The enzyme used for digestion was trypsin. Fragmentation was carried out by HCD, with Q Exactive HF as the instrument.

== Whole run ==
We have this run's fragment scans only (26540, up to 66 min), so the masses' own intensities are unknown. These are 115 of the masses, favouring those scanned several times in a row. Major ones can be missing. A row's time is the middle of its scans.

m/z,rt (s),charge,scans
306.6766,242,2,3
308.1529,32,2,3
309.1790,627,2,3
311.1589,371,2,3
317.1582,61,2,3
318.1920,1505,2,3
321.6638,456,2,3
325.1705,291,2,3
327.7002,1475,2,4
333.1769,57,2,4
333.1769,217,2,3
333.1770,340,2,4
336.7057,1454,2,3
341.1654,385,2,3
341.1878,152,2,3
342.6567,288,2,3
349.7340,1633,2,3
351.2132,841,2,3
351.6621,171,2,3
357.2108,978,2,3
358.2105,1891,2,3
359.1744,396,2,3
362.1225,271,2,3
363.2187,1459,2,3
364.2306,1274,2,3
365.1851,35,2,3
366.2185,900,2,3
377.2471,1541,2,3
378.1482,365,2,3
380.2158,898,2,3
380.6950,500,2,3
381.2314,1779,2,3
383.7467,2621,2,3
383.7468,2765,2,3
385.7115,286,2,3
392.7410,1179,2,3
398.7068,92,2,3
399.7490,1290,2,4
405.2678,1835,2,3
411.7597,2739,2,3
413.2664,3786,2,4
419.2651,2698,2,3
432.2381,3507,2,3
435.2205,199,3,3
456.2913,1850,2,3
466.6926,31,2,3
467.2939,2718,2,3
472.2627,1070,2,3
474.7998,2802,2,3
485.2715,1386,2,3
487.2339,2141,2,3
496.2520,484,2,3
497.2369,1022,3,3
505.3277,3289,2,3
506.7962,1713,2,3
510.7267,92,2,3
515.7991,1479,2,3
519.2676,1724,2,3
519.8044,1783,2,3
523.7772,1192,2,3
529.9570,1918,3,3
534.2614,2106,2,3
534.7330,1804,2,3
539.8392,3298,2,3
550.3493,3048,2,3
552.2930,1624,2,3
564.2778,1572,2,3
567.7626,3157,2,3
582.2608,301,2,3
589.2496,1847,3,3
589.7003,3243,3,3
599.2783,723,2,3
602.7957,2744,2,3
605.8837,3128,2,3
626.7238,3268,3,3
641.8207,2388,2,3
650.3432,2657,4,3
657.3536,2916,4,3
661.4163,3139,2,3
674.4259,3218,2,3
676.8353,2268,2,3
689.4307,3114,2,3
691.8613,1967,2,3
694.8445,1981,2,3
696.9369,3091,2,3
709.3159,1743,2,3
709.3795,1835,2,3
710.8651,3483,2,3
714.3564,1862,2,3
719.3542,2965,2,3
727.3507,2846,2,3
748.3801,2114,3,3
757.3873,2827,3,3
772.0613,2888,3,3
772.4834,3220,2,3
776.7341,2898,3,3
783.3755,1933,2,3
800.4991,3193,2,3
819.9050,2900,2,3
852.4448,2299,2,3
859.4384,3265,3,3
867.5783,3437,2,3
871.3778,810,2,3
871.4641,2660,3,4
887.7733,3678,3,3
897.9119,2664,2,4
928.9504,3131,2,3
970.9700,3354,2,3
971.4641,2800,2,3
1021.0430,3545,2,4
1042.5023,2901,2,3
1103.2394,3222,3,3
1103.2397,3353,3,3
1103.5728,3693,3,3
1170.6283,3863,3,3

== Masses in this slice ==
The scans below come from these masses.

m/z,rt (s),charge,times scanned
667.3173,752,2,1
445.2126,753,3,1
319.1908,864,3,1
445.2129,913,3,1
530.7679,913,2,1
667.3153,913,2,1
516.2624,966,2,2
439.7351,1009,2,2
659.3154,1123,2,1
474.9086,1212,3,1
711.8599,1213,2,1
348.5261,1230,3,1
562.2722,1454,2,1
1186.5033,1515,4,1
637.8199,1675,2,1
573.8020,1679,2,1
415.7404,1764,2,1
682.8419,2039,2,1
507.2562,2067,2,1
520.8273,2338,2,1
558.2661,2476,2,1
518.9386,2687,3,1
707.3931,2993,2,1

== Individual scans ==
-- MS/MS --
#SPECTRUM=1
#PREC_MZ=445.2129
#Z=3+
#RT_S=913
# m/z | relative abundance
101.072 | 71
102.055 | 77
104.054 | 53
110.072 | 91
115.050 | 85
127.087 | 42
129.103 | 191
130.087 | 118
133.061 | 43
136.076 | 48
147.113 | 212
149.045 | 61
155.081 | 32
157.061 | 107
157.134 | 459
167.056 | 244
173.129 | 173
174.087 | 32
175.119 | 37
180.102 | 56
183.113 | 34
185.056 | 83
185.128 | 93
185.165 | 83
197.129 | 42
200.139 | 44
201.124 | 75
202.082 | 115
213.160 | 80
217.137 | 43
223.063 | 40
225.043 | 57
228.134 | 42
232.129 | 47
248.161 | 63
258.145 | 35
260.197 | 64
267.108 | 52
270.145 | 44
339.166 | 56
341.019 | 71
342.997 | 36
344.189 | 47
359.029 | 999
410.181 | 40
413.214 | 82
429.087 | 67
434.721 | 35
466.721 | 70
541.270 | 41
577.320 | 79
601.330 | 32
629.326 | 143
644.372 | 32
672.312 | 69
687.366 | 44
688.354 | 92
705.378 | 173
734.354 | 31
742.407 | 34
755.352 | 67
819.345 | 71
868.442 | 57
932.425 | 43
Ions assigned: {"147.113": "y1+", "413.214": "y3+", "541.270": "y4+", "672.312": "y5+", "819.345": "y6+", "410.181": "y6++", "932.425": "y7+", "466.721": "y7++", "202.082": "b2+", "129.103": "y1-H2O+", "130.087": "y1-NH3+", "258.145": "y2-H2O+", "755.352": "y6-CH4SO+", "434.721": "y7-CH4SO++", "185.056": "b2-NH3+", "174.087": "a2+", "101.072": "immonium Q", "102.055": "immonium E", "104.054": "immonium M", "110.072": "immonium H"}
Best hit: SNTVIM(+15.99)MQHEK
Assignment confidence: 0.95
Not ruled out: -

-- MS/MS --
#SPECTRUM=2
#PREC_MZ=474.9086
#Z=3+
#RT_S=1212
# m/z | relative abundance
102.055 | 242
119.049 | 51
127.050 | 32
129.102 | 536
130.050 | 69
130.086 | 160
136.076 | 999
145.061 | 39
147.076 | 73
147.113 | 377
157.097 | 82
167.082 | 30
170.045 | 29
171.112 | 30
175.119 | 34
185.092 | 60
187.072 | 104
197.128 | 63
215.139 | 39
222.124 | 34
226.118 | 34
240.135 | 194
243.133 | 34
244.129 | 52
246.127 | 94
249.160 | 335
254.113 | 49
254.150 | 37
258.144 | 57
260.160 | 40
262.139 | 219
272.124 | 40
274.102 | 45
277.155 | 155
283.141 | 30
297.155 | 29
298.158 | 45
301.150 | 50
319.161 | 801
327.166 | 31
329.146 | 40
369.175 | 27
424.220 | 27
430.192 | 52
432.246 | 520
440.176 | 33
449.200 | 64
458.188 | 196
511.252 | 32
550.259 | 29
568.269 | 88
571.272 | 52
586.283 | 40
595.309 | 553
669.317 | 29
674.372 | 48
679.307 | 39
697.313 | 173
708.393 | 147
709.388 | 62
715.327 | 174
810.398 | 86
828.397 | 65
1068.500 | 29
Ions assigned: {"147.113": "y1+", "262.139": "y2+", "319.161": "y3+", "432.246": "y4+", "595.309": "y5+", "298.158": "y5++", "708.393": "y6+", "258.144": "b2+", "586.283": "b6+", "715.327": "b7+", "129.102": "y1-H2O+", "130.086": "y1-NH3+", "244.129": "y2-H2O+", "301.150": "y3-H2O+", "240.135": "b2-H2O+", "424.220": "b4-H2O+", "511.252": "b5-H2O+", "568.269": "b6-H2O+", "697.313": "b7-H2O+", "810.398": "b8-H2O+", "102.055": "a1+", "127.050": "internal SG-H2O", "145.061": "internal SG", "157.097": "internal PS-CO", "167.082": "internal PS-H2O", "171.112": "internal IG", "185.092": "internal PS", "187.072": "internal GE", "215.139": "internal EI-CO", "243.133": "internal EI", "249.160": "internal IY-CO", "254.113": "internal PSS-H2O", "272.124": "internal PSS", "274.102": "internal SGE", "277.155": "internal IY", "329.146": "internal PSSG", "449.200": "internal YIGD", "458.188": "internal PSSGE", "571.272": "internal PSSGEI", "136.076": "immonium Y"}
Best hit: EKPSSGEIYIGDK
Assignment confidence: 0.99
Not ruled out: -

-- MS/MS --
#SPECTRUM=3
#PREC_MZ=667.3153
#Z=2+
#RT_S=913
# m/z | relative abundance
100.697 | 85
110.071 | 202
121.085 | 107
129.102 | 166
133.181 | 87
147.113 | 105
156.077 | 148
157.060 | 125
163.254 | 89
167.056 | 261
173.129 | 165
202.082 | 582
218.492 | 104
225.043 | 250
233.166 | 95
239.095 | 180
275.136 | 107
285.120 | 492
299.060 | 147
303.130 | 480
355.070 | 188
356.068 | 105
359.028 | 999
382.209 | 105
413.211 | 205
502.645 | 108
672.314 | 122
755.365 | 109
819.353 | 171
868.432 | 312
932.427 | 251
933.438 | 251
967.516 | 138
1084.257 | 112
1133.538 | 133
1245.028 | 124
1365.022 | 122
The same neutral mass as scan 1, at another charge and at about the same time. Recurring here: that scan's b2+, y1+, y3+, y5+, y6+ and y7+.
Ions assigned: {"147.113": "y1+", "413.211": "y3+", "672.314": "y5+", "819.353": "y6+", "932.427": "y7+", "202.082": "b2+", "303.130": "b3+", "129.102": "y1-H2O+", "868.432": "y7-CH4SO+", "285.120": "b3-H2O+", "275.136": "a3+", "110.071": "immonium H", "933.438": "y7+ M+1"}
Best hit: SNTVIM(+15.99)MQHEK
Assignment confidence: 0.95
Not ruled out: -

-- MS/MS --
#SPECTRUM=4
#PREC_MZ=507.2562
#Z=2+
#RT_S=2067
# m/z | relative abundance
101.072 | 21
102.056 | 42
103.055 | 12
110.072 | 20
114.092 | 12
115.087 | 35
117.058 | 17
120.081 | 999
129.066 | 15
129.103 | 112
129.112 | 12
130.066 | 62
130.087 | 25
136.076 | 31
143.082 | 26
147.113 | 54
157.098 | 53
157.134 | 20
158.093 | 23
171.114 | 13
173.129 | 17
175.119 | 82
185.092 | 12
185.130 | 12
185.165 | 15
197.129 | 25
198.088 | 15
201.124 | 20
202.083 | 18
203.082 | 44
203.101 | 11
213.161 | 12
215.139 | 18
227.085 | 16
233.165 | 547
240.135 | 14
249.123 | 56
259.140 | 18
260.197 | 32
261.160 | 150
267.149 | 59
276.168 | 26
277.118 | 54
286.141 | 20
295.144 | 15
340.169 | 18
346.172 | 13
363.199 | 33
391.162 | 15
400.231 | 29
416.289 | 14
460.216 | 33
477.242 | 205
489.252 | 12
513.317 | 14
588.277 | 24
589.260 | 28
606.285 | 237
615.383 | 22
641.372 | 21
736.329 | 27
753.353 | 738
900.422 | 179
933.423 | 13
Ions assigned: {"175.119": "y1+", "276.168": "y2+", "363.199": "y3+", "477.242": "y4+", "606.285": "y5+", "753.353": "y6+", "900.422": "y7+", "261.160": "b2+", "158.093": "y1-NH3+", "259.140": "y2-NH3+", "346.172": "y3-NH3+", "460.216": "y4-NH3+", "588.277": "y5-H2O+", "589.260": "y5-NH3+", "736.329": "y6-NH3+", "233.165": "a2+", "202.083": "internal NS", "249.123": "internal FE-CO", "267.149": "internal FF-CO", "277.118": "internal FE", "295.144": "internal FF", "391.162": "internal FEN", "102.056": "immonium E", "120.081": "immonium F", "129.112": "immonium R"}
Best hit: LFFENSTR
Assignment confidence: 0.99
Not ruled out: -

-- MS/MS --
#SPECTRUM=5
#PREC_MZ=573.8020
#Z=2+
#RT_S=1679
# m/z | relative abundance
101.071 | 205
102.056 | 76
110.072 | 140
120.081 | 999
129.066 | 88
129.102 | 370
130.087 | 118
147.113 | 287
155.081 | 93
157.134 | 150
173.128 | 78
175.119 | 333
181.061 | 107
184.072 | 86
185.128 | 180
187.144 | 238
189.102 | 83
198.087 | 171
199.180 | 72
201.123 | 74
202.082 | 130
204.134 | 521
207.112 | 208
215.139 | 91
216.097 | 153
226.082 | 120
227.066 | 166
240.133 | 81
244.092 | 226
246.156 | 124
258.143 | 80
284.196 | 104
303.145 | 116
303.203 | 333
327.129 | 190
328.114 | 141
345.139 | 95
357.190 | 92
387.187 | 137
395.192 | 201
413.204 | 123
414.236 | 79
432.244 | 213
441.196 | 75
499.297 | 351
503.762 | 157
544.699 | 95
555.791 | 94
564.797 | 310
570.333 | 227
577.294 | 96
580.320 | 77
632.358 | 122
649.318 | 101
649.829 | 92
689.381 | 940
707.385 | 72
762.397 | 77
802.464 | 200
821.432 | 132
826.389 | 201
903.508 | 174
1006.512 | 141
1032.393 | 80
Ions assigned: {"147.113": "y1+", "204.134": "y2+", "303.203": "y3+", "432.244": "y4+", "632.358": "y6+", "689.381": "y7+", "802.464": "y8+", "903.508": "y9+", "244.092": "b2+", "345.139": "b3+", "129.102": "y1-H2O+", "130.087": "y1-NH3+", "414.236": "y4-H2O+", "226.082": "b2-H2O+", "227.066": "b2-NH3+", "327.129": "b3-H2O+", "328.114": "b3-NH3+", "441.196": "b4-NH3+", "826.389": "b8-H2O+", "101.071": "a1+", "216.097": "a2+", "564.797": "precursor-H2O++", "173.128": "internal SI-CO", "187.144": "internal TI-CO", "201.123": "internal SI", "215.139": "internal TI", "240.133": "internal IGS-H2O", "258.143": "internal IGS", "387.187": "internal DTIG", "102.056": "immonium E"}
Best hit: QDTIGSIEVGK
Assignment confidence: 0.99
Not ruled out: -

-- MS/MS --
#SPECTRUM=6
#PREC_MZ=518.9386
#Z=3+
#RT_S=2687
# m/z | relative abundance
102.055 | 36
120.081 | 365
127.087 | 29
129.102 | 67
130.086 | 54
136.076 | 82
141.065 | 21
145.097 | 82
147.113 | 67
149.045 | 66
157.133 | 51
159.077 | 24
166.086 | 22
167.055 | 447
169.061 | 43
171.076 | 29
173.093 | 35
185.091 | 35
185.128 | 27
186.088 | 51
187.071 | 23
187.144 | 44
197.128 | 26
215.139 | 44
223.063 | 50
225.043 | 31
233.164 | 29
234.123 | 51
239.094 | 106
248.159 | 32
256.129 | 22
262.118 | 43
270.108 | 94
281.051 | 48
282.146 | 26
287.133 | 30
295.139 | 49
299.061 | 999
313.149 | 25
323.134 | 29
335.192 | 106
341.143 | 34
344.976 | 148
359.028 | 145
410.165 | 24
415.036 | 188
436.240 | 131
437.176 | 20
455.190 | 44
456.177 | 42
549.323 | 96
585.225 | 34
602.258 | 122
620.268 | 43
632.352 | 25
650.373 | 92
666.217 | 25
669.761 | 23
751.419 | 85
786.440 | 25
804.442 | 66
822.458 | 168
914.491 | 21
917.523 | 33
Ions assigned: {"147.113": "y1+", "248.159": "y2+", "335.192": "y3+", "436.240": "y4+", "549.323": "y5+", "650.373": "y6+", "751.419": "y7+", "822.458": "y8+", "187.071": "b2+", "620.268": "b6+", "129.102": "y1-H2O+", "130.086": "y1-NH3+", "804.442": "y8-H2O+", "917.523": "y9-H2O+", "169.061": "b2-H2O+", "270.108": "b3-H2O+", "341.143": "b4-H2O+", "455.190": "b5-H2O+", "456.177": "b5-NH3+", "602.258": "b6-H2O+", "102.055": "a1+", "159.077": "a2+", "287.133": "internal TAN", "120.081": "immonium F"}
Best hit: EGTANFLATTLTSTK
Assignment confidence: 0.99
Not ruled out: -

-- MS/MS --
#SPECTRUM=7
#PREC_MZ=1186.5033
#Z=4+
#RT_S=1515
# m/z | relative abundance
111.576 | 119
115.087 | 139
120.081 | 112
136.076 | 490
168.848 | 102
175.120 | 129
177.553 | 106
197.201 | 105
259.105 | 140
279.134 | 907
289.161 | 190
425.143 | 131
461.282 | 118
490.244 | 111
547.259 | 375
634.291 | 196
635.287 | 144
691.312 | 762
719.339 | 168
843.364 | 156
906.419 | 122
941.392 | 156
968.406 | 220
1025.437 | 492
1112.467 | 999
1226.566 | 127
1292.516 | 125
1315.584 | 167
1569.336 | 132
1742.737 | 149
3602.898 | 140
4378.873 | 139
Ions assigned: no ion series assigned
Best hit: unidentified

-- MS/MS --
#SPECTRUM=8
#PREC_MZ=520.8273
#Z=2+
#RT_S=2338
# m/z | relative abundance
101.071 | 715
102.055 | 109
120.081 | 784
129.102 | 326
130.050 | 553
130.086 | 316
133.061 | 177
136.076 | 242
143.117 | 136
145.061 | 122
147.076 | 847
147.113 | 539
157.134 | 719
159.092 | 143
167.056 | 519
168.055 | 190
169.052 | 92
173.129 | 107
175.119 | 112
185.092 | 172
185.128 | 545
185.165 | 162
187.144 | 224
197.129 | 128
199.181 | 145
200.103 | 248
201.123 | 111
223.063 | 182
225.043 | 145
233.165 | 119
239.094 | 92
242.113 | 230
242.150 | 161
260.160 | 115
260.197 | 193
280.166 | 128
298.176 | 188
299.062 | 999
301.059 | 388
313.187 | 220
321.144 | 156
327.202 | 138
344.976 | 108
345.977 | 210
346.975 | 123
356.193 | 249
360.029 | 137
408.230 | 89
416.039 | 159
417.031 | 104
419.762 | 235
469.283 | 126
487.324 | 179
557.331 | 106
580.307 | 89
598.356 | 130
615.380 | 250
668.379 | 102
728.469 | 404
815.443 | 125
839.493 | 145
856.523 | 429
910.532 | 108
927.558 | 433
Ions assigned: {"147.113": "y1+", "260.197": "y2+", "487.324": "y4+", "615.380": "y5+", "728.469": "y6+", "856.523": "y7+", "927.558": "y8+", "185.128": "b2+", "313.187": "b3+", "668.379": "b6+", "129.102": "y1-H2O+", "130.086": "y1-NH3+", "598.356": "y5-NH3+", "839.493": "y7-NH3+", "910.532": "y8-NH3+", "157.134": "a2+", "356.193": "internal LQN", "101.071": "immonium Q"}
Best hit: IAQLQNLIK
Assignment confidence: 0.99
Not ruled out: -

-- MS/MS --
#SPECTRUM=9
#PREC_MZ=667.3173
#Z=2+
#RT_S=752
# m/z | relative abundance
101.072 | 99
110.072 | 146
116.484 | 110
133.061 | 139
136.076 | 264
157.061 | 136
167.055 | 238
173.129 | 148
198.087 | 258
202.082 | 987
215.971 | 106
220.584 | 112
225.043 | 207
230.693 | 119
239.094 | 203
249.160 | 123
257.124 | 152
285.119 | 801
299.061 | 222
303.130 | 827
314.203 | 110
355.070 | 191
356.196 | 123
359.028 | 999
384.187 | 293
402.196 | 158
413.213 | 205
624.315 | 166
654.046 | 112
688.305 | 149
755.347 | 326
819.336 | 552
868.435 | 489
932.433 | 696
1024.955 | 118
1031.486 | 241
Same neutral mass as scan 1, at another charge, but 3 min earlier. A modification may sit on another residue here, which would move the fragments between the two sites. Recurring here: that scan's b2+, y3+, y6+ and y7+.
Ions assigned: {"413.213": "y3+", "688.305": "y5+", "819.336": "y6+", "932.433": "y7+", "1031.486": "y8+", "202.082": "b2+", "303.130": "b3+", "402.196": "b4+", "755.347": "y6-CH4SO+", "868.435": "y7-CH4SO+", "285.119": "b3-H2O+", "384.187": "b4-H2O+", "101.072": "immonium Q", "110.072": "immonium H"}
Best hit: SNTVIMM(+15.99)QHEK
Assignment confidence: 0.95
Not ruled out: -

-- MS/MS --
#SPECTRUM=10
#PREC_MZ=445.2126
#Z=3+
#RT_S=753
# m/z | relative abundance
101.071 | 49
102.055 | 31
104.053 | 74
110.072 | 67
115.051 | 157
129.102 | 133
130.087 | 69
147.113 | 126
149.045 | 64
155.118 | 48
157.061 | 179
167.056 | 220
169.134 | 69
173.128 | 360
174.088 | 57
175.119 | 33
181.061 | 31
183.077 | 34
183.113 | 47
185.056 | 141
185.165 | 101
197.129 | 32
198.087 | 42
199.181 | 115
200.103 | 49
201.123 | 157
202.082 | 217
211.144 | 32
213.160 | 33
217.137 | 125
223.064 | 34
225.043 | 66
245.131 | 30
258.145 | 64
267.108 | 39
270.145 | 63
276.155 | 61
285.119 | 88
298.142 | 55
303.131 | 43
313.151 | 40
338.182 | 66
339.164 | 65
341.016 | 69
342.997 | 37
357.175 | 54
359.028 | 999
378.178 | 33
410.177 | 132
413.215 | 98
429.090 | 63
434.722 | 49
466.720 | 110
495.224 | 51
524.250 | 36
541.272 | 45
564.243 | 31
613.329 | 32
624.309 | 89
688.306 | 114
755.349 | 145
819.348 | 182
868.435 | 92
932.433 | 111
Same neutral mass as scan 3, in a different charge state, but 3 min earlier. A modification may sit on another residue here, which would move the fragments between the two sites. The peaks in common include that scan's b2+, b3+, y1+, y3+, y6+ and y7+.
Ions assigned: {"147.113": "y1+", "276.155": "y2+", "413.215": "y3+", "541.272": "y4+", "688.306": "y5+", "819.348": "y6+", "410.177": "y6++", "932.433": "y7+", "466.720": "y7++", "202.082": "b2+", "303.131": "b3+", "129.102": "y1-H2O+", "130.087": "y1-NH3+", "258.145": "y2-H2O+", "524.250": "y4-NH3+", "624.309": "y5-CH4SO+", "755.349": "y6-CH4SO+", "378.178": "y6-CH4SO++", "868.435": "y7-CH4SO+", "434.722": "y7-CH4SO++", "185.056": "b2-NH3+", "285.119": "b3-H2O+", "174.088": "a2+", "101.071": "immonium Q", "102.055": "immonium E", "104.053": "immonium M", "110.072": "immonium H"}
Best hit: SNTVIMM(+15.99)QHEK
Assignment confidence: 0.98
Not ruled out: -

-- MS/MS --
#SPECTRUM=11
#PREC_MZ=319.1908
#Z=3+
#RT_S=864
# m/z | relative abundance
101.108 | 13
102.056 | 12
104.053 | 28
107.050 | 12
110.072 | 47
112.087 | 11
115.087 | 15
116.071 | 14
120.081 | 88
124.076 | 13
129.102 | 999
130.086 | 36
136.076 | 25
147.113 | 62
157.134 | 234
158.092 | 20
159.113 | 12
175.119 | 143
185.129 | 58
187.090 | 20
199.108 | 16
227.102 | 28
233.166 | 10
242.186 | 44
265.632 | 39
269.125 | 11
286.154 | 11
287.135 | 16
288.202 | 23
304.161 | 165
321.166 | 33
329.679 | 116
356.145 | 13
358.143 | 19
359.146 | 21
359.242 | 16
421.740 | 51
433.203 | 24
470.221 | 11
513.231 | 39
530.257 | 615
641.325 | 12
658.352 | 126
Ions assigned: {"175.119": "y1+", "304.161": "y2+", "433.203": "y3+", "530.257": "y4+", "265.632": "y4++", "658.352": "y5+", "329.679": "y5++", "421.740": "y7++", "185.129": "b2+", "158.092": "y1-NH3+", "286.154": "y2-H2O+", "287.135": "y2-NH3+", "513.231": "y4-NH3+", "641.325": "y5-NH3+", "321.166": "y5-NH3++", "157.134": "a2+", "199.108": "internal PE-CO", "227.102": "internal PE", "242.186": "internal LK", "356.145": "internal PEE", "101.108": "immonium K", "102.056": "immonium E", "112.087": "immonium R-NH3"}
Best hit: IALKPEER
Assignment confidence: 0.99
Not ruled out: -

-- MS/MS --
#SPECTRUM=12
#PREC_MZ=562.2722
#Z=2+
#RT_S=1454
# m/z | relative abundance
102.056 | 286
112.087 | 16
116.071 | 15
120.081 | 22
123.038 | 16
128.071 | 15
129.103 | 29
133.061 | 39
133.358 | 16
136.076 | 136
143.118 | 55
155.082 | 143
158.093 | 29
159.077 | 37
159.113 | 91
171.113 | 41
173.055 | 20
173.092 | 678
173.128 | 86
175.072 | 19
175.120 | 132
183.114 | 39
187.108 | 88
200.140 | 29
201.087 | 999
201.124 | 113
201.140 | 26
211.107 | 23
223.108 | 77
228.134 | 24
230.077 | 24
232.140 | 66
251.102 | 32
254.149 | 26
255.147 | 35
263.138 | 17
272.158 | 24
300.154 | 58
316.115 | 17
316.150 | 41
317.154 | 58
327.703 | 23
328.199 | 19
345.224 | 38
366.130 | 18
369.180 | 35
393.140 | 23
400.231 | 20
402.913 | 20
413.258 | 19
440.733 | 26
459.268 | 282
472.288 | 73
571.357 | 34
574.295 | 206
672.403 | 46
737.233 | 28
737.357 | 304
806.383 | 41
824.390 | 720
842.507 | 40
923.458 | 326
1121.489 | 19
Ions assigned: {"175.120": "y1+", "232.140": "y2+", "345.224": "y3+", "459.268": "y4+", "574.295": "y5+", "737.357": "y6+", "369.180": "y6++", "824.390": "y7+", "923.458": "y8+", "201.087": "b2+", "300.154": "b3+", "158.093": "y1-NH3+", "328.199": "y3-NH3+", "806.383": "y7-H2O+", "173.092": "a2+", "272.158": "a3+", "143.118": "internal LG-CO", "159.113": "internal VS-CO", "171.113": "internal LG", "187.108": "internal VS", "200.140": "internal NL-CO", "223.108": "internal SY-CO", "228.134": "internal NL", "230.077": "internal DN", "251.102": "internal SY", "316.150": "internal EVS", "366.130": "internal SYD", "393.140": "internal YDN", "102.056": "immonium E", "112.087": "immonium R-NH3", "136.076": "immonium Y"}
Best hit: AEVSYDNLGR
Assignment confidence: 0.99
Not ruled out: -

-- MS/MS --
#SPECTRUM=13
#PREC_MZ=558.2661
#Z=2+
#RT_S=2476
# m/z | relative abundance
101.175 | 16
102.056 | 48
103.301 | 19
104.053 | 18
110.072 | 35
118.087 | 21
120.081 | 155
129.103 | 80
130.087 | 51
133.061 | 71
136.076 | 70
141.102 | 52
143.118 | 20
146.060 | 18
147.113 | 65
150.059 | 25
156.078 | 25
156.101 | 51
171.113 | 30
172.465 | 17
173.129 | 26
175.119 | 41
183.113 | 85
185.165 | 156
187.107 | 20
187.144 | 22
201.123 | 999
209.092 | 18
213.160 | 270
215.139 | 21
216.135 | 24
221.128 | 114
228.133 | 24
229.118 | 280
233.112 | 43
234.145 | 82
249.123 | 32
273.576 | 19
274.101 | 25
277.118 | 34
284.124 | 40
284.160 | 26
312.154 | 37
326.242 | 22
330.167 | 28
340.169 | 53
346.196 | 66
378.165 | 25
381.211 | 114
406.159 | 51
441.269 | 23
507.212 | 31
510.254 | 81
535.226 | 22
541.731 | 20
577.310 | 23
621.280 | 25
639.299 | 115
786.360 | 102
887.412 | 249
Ions assigned: {"147.113": "y1+", "234.145": "y2+", "381.211": "y3+", "510.254": "y4+", "639.299": "y5+", "786.360": "y6+", "887.412": "y7+", "229.118": "b2+", "330.167": "b3+", "129.103": "y1-H2O+", "130.087": "y1-NH3+", "216.135": "y2-H2O+", "621.280": "y5-H2O+", "312.154": "b3-H2O+", "201.123": "a2+", "187.144": "internal IT-CO", "215.139": "internal IT", "221.128": "internal TF-CO", "249.123": "internal TF", "277.118": "internal FE", "378.165": "internal TFE", "406.159": "internal FEE", "102.056": "immonium E", "120.081": "immonium F"}
Best hit: DITFEEFSK
Assignment confidence: 0.99
Not ruled out: -

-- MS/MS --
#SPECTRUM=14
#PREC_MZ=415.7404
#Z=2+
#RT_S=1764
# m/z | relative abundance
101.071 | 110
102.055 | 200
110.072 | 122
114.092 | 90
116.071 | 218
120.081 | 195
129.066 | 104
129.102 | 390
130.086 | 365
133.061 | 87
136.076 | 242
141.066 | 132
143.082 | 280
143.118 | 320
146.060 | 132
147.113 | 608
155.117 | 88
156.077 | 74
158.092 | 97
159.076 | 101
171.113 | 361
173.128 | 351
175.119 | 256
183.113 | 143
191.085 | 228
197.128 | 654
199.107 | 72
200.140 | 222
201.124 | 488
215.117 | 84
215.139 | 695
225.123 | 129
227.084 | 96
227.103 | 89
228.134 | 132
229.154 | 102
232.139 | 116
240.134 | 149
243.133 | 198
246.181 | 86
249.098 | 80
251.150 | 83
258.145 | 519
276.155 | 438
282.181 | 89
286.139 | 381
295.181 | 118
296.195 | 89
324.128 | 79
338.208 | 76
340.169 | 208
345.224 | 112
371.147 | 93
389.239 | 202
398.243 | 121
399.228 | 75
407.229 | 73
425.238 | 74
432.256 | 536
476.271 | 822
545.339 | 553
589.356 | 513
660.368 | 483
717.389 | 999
Ions assigned: {"175.119": "y1+", "232.139": "y2+", "345.224": "y3+", "432.256": "y4+", "545.339": "y5+", "660.368": "y6+", "717.389": "y7+", "171.113": "b2+", "286.139": "b3+", "399.228": "b4+", "158.092": "y1-NH3+", "215.117": "y2-NH3+", "143.118": "a2+", "258.145": "a3+", "407.229": "precursor-NH3++"}
Best hit: LGDLSLGR
Assignment confidence: 0.99
Not ruled out: -

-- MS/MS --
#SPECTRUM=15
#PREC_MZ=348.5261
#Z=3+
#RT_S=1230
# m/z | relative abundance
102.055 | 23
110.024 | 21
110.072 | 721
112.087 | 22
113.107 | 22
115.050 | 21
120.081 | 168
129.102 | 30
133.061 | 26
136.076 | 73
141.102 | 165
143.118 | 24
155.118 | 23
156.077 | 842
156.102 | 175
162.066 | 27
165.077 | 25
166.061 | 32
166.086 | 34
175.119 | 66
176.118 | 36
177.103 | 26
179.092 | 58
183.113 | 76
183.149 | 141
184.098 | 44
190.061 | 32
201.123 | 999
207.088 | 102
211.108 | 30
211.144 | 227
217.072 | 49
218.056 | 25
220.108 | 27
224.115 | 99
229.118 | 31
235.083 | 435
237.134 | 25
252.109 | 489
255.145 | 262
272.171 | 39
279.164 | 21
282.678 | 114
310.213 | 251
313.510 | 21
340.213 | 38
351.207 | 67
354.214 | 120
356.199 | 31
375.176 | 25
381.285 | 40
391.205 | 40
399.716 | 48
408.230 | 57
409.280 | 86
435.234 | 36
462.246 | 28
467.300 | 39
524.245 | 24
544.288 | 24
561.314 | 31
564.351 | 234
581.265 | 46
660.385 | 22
Ions assigned: {"156.077": "y1+", "255.145": "y2+", "354.214": "y3+", "467.300": "y4+", "564.351": "y5+", "282.678": "y5++", "351.207": "y6++", "408.230": "y7++", "229.118": "b2+", "237.134": "y2-H2O+", "399.716": "y7-NH3++", "211.108": "b2-H2O+", "201.123": "a2+", "183.149": "internal PI-CO", "211.144": "internal PI", "224.115": "internal NH-CO", "252.109": "internal NH", "310.213": "internal PIV", "409.280": "internal PIVV", "462.246": "internal INHP", "110.072": "immonium H"}
Best hit: DINHPIVVH
Assignment confidence: 0.99
Not ruled out: -

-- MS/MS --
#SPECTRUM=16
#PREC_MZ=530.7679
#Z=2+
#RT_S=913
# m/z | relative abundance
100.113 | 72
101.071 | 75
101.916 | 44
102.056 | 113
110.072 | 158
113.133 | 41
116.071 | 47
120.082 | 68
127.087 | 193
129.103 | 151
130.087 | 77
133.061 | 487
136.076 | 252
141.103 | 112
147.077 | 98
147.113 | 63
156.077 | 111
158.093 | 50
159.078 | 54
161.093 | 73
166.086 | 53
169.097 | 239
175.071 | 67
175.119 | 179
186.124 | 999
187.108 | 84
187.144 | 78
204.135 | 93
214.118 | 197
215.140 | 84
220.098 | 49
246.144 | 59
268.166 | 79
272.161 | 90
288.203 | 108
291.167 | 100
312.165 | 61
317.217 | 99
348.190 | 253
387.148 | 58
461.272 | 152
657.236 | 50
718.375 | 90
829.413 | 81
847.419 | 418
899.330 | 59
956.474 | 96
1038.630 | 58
Ions assigned: {"147.113": "y1+", "204.135": "y2+", "291.167": "y3+", "348.190": "y4+", "461.272": "y5+", "718.375": "y7+", "847.419": "y8+", "214.118": "b2+", "129.103": "y1-H2O+", "130.087": "y1-NH3+", "187.108": "y2-NH3+", "829.413": "y8-H2O+", "186.124": "a2+", "101.071": "immonium Q", "102.056": "immonium E"}
Best hit: NVEEQIGSGK
Assignment confidence: 0.99
Not ruled out: -

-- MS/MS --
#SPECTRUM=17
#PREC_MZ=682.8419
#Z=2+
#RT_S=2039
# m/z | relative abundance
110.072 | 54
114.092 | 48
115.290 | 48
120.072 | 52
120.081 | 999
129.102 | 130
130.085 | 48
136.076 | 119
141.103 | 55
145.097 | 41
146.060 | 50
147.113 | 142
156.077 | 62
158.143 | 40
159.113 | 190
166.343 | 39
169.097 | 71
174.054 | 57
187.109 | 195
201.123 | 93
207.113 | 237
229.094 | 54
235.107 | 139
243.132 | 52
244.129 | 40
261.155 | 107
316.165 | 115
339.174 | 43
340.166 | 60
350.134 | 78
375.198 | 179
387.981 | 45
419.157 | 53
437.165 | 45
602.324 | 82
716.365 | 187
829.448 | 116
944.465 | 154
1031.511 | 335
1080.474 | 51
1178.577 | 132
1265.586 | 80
Ions assigned: {"147.113": "y1+", "261.155": "y2+", "375.198": "y3+", "602.324": "y5+", "716.365": "y6+", "829.448": "y7+", "944.465": "y8+", "1031.511": "y9+", "1178.577": "y10+", "187.109": "b2+", "129.102": "y1-H2O+", "130.085": "y1-NH3+", "244.129": "y2-NH3+", "169.097": "b2-H2O+", "316.165": "b3-H2O+", "159.113": "a2+", "207.113": "internal SF-CO", "229.094": "internal NN", "235.107": "internal SF", "350.134": "internal FSD", "437.165": "internal SFSD", "120.081": "immonium F"}
Best hit: VSFSDINNLNNK
Assignment confidence: 0.99
Not ruled out: -

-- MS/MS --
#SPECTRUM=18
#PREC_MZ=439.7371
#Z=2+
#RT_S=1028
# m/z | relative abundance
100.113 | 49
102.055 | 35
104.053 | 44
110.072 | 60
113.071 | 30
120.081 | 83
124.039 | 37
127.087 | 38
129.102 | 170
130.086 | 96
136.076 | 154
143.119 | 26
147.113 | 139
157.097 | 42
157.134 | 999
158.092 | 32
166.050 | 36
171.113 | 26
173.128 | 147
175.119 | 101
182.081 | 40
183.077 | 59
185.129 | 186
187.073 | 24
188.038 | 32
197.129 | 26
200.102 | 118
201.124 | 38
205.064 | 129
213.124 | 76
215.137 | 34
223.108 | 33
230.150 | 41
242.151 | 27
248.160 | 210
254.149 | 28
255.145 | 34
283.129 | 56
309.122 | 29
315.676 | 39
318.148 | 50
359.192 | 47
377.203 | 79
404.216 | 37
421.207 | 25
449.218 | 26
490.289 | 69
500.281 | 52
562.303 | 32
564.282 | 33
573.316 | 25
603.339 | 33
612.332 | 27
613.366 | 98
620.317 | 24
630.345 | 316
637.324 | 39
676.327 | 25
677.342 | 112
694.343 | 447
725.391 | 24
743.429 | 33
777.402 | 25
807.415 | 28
Ions assigned: {"147.113": "y1+", "248.160": "y2+", "377.203": "y3+", "490.289": "y4+", "637.324": "y5+", "694.343": "y6+", "404.216": "y7++", "185.129": "b2+", "242.151": "b3+", "129.102": "y1-H2O+", "130.086": "y1-NH3+", "230.150": "y2-H2O+", "359.192": "y3-H2O+", "630.345": "y6-CH4SO+", "676.327": "y6-H2O+", "743.429": "y7-CH4SO+", "157.134": "a2+", "143.119": "internal LG-CO", "171.113": "internal LG", "205.064": "internal GM(+15.99)", "318.148": "internal LGM(+15.99)", "102.055": "immonium E", "104.053": "immonium M"}
Best hit: ALGM(+15.99)IETK
Assignment confidence: 0.99
Not ruled out: -

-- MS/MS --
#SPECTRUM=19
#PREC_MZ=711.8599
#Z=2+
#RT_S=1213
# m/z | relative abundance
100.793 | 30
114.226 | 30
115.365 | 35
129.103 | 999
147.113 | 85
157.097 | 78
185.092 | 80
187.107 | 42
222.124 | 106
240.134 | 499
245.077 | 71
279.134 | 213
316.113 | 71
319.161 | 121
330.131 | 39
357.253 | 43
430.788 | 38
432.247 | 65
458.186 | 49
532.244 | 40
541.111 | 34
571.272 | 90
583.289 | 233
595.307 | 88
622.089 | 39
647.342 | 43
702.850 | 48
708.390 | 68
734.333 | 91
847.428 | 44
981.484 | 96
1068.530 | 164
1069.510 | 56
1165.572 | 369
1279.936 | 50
The same neutral mass as scan 2, in a different charge state and at about the same time. The peaks in common include that scan's y1+, y3+, y4+, y5+ and y6+.
Ions assigned: {"147.113": "y1+", "319.161": "y3+", "432.247": "y4+", "595.307": "y5+", "708.390": "y6+", "981.484": "y9+", "1068.530": "y10+", "1165.572": "y11+", "583.289": "y11++", "647.342": "y12++", "129.103": "y1-H2O+", "240.134": "b2-H2O+", "702.850": "precursor-H2O++", "157.097": "internal PS-CO", "185.092": "internal PS", "458.186": "internal PSSGE", "571.272": "internal PSSGEI"}
Best hit: EKPSSGEIYIGDK
Assignment confidence: 0.99
Not ruled out: -

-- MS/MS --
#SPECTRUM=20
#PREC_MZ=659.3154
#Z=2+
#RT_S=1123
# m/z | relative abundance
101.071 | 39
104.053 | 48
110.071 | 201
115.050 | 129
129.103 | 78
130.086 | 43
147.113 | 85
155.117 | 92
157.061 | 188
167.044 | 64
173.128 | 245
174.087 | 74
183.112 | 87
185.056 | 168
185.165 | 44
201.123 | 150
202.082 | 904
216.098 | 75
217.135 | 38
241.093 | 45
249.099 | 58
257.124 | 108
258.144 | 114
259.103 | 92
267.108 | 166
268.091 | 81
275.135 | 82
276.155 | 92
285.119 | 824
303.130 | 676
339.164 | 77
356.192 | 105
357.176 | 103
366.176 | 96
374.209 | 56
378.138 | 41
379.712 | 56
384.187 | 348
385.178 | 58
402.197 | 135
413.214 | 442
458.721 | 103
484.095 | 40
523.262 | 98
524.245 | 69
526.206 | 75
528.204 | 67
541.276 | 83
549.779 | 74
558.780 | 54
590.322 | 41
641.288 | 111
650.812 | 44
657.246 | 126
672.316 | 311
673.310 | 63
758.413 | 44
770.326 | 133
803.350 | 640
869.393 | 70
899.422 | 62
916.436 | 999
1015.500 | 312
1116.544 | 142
Relative to scan 10, this peptide measures about 16.00 Da lighter. The peaks in common include scan 10's b2+, b3+, y1+, y2+, y3+ and y4+. Moved by the same mass, divided by the ion's charge: that scan's y5+ to 672.316, y6+ to 803.350, y7+ to 916.436, y7++ to 458.721.
Ions assigned: {"147.113": "y1+", "276.155": "y2+", "413.214": "y3+", "541.276": "y4+", "672.316": "y5+", "803.350": "y6+", "916.436": "y7+", "458.721": "y7++", "1015.500": "y8+", "1116.544": "y9+", "558.780": "y9++", "202.082": "b2+", "303.130": "b3+", "402.197": "b4+", "129.103": "y1-H2O+", "130.086": "y1-NH3+", "258.144": "y2-H2O+", "523.262": "y4-H2O+", "524.245": "y4-NH3+", "549.779": "y9-H2O++", "185.056": "b2-NH3+", "285.119": "b3-H2O+", "384.187": "b4-H2O+", "174.087": "a2+", "275.135": "a3+", "650.812": "precursor-NH3++", "173.128": "internal TV-CO", "183.112": "internal TV-H2O", "201.123": "internal TV", "216.098": "internal NT", "249.099": "internal HE-H2O", "267.108": "internal HE", "526.206": "internal MQHE", "528.204": "internal MMQH", "101.071": "immonium Q", "104.053": "immonium M", "110.071": "immonium H"}
Best hit: SNTVIMMQHEK
Assignment confidence: 0.99
Not ruled out: -

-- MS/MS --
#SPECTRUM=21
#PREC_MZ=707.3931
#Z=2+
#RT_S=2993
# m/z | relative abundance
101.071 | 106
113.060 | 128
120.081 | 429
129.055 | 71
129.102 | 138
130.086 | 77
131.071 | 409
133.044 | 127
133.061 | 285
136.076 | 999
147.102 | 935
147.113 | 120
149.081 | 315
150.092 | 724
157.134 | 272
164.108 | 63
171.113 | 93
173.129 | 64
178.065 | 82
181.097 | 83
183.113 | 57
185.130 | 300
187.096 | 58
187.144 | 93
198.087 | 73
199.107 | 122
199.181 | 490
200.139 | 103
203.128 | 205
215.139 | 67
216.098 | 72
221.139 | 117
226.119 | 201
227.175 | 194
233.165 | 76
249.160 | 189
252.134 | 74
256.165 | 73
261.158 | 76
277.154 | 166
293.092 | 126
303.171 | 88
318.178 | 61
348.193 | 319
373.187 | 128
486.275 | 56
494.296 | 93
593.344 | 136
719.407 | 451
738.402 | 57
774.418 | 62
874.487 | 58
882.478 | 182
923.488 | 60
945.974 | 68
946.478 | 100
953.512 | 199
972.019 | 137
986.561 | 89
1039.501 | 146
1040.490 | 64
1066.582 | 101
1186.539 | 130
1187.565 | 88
Ions assigned: {"147.113": "y1+", "494.296": "y4+", "719.407": "y6+", "882.478": "y7+", "953.512": "y8+", "1066.582": "y9+", "185.130": "b2+", "348.193": "b3+", "129.102": "y1-H2O+", "130.086": "y1-NH3+", "774.418": "b7-H2O+", "157.134": "a2+", "373.187": "internal PQF", "486.275": "internal PQFL", "101.071": "immonium Q", "120.081": "immonium F", "136.076": "immonium Y"}
Best hit: ALYLAYPQFLSK
Assignment confidence: 0.99
Not ruled out: -

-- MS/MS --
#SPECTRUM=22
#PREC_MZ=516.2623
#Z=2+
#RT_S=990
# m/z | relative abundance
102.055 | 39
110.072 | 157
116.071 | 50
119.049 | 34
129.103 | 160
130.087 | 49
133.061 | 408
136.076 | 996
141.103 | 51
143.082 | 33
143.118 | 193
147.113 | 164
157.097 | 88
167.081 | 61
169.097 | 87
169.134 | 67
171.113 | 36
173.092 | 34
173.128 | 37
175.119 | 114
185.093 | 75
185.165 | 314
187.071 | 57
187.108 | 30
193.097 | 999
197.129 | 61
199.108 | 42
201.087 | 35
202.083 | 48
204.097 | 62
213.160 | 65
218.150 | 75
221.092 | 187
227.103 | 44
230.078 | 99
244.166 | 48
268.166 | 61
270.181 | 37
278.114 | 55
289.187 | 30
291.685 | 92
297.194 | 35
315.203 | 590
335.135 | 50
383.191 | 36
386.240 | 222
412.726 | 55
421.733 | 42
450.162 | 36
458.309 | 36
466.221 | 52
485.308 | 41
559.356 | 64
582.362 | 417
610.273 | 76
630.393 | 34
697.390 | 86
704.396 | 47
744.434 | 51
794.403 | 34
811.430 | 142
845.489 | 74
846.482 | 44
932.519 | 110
Ions assigned: {"147.113": "y1+", "218.150": "y2+", "315.203": "y3+", "386.240": "y4+", "485.308": "y5+", "582.362": "y6+", "291.685": "y6++", "697.390": "y7+", "811.430": "y8+", "221.092": "b2+", "335.135": "b3+", "450.162": "b4+", "129.103": "y1-H2O+", "130.087": "y1-NH3+", "297.194": "y3-H2O+", "794.403": "y8-NH3+", "193.097": "a2+", "141.103": "internal AP-CO", "143.118": "internal VA-CO", "169.097": "internal AP", "169.134": "internal PV-CO", "171.113": "internal VA", "197.129": "internal PV", "202.083": "internal ND-CO", "230.078": "internal ND", "268.166": "internal PVA", "278.114": "internal YN", "383.191": "internal DPVA", "136.076": "immonium Y"}
Best hit: GYNDPVAPAK
Assignment confidence: 0.99
Not ruled out: -

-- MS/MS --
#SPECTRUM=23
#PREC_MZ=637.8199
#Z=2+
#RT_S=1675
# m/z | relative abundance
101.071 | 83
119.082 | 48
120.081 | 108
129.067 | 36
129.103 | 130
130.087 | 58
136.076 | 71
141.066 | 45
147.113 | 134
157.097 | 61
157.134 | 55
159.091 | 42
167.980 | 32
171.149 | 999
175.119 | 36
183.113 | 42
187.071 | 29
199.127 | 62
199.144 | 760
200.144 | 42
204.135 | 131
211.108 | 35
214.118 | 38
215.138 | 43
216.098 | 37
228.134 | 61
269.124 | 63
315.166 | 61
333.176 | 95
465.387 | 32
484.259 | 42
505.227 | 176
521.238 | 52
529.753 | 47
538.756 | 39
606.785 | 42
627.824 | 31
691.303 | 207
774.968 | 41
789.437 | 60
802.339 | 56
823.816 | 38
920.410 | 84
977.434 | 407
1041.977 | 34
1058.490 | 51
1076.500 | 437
Ions assigned: {"147.113": "y1+", "204.135": "y2+", "333.176": "y3+", "505.227": "y5+", "691.303": "y6+", "920.410": "y8+", "977.434": "y9+", "1076.500": "y10+", "538.756": "y10++", "199.144": "b2+", "129.103": "y1-H2O+", "130.087": "y1-NH3+", "315.166": "y3-H2O+", "802.339": "y7-NH3+", "1058.490": "y10-H2O+", "529.753": "y10-H2O++", "171.149": "a2+", "157.097": "internal VG", "187.071": "internal EG", "101.071": "immonium Q", "159.091": "immonium W"}
Best hit: VVVGTQWGDEGK
Assignment confidence: 0.99
Not ruled out: -

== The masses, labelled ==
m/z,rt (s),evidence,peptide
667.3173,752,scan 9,SNTVIMM(+15.99)QHEK
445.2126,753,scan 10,SNTVIMM(+15.99)QHEK
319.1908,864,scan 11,IALKPEER
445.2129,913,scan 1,SNTVIM(+15.99)MQHEK
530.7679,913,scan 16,NVEEQIGSGK
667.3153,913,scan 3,SNTVIM(+15.99)MQHEK
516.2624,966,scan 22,GYNDPVAPAK
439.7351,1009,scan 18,ALGM(+15.99)IETK
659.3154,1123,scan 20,SNTVIMMQHEK
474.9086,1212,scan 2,EKPSSGEIYIGDK
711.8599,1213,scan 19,EKPSSGEIYIGDK
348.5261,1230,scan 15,DINHPIVVH
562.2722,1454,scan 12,AEVSYDNLGR
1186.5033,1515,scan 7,unknown
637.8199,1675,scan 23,VVVGTQWGDEGK
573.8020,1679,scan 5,QDTIGSIEVGK
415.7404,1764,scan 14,LGDLSLGR
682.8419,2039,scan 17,VSFSDINNLNNK
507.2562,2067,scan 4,LFFENSTR
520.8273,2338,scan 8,IAQLQNLIK
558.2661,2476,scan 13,DITFEEFSK
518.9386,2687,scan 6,EGTANFLATTLTSTK
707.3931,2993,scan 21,ALYLAYPQFLSK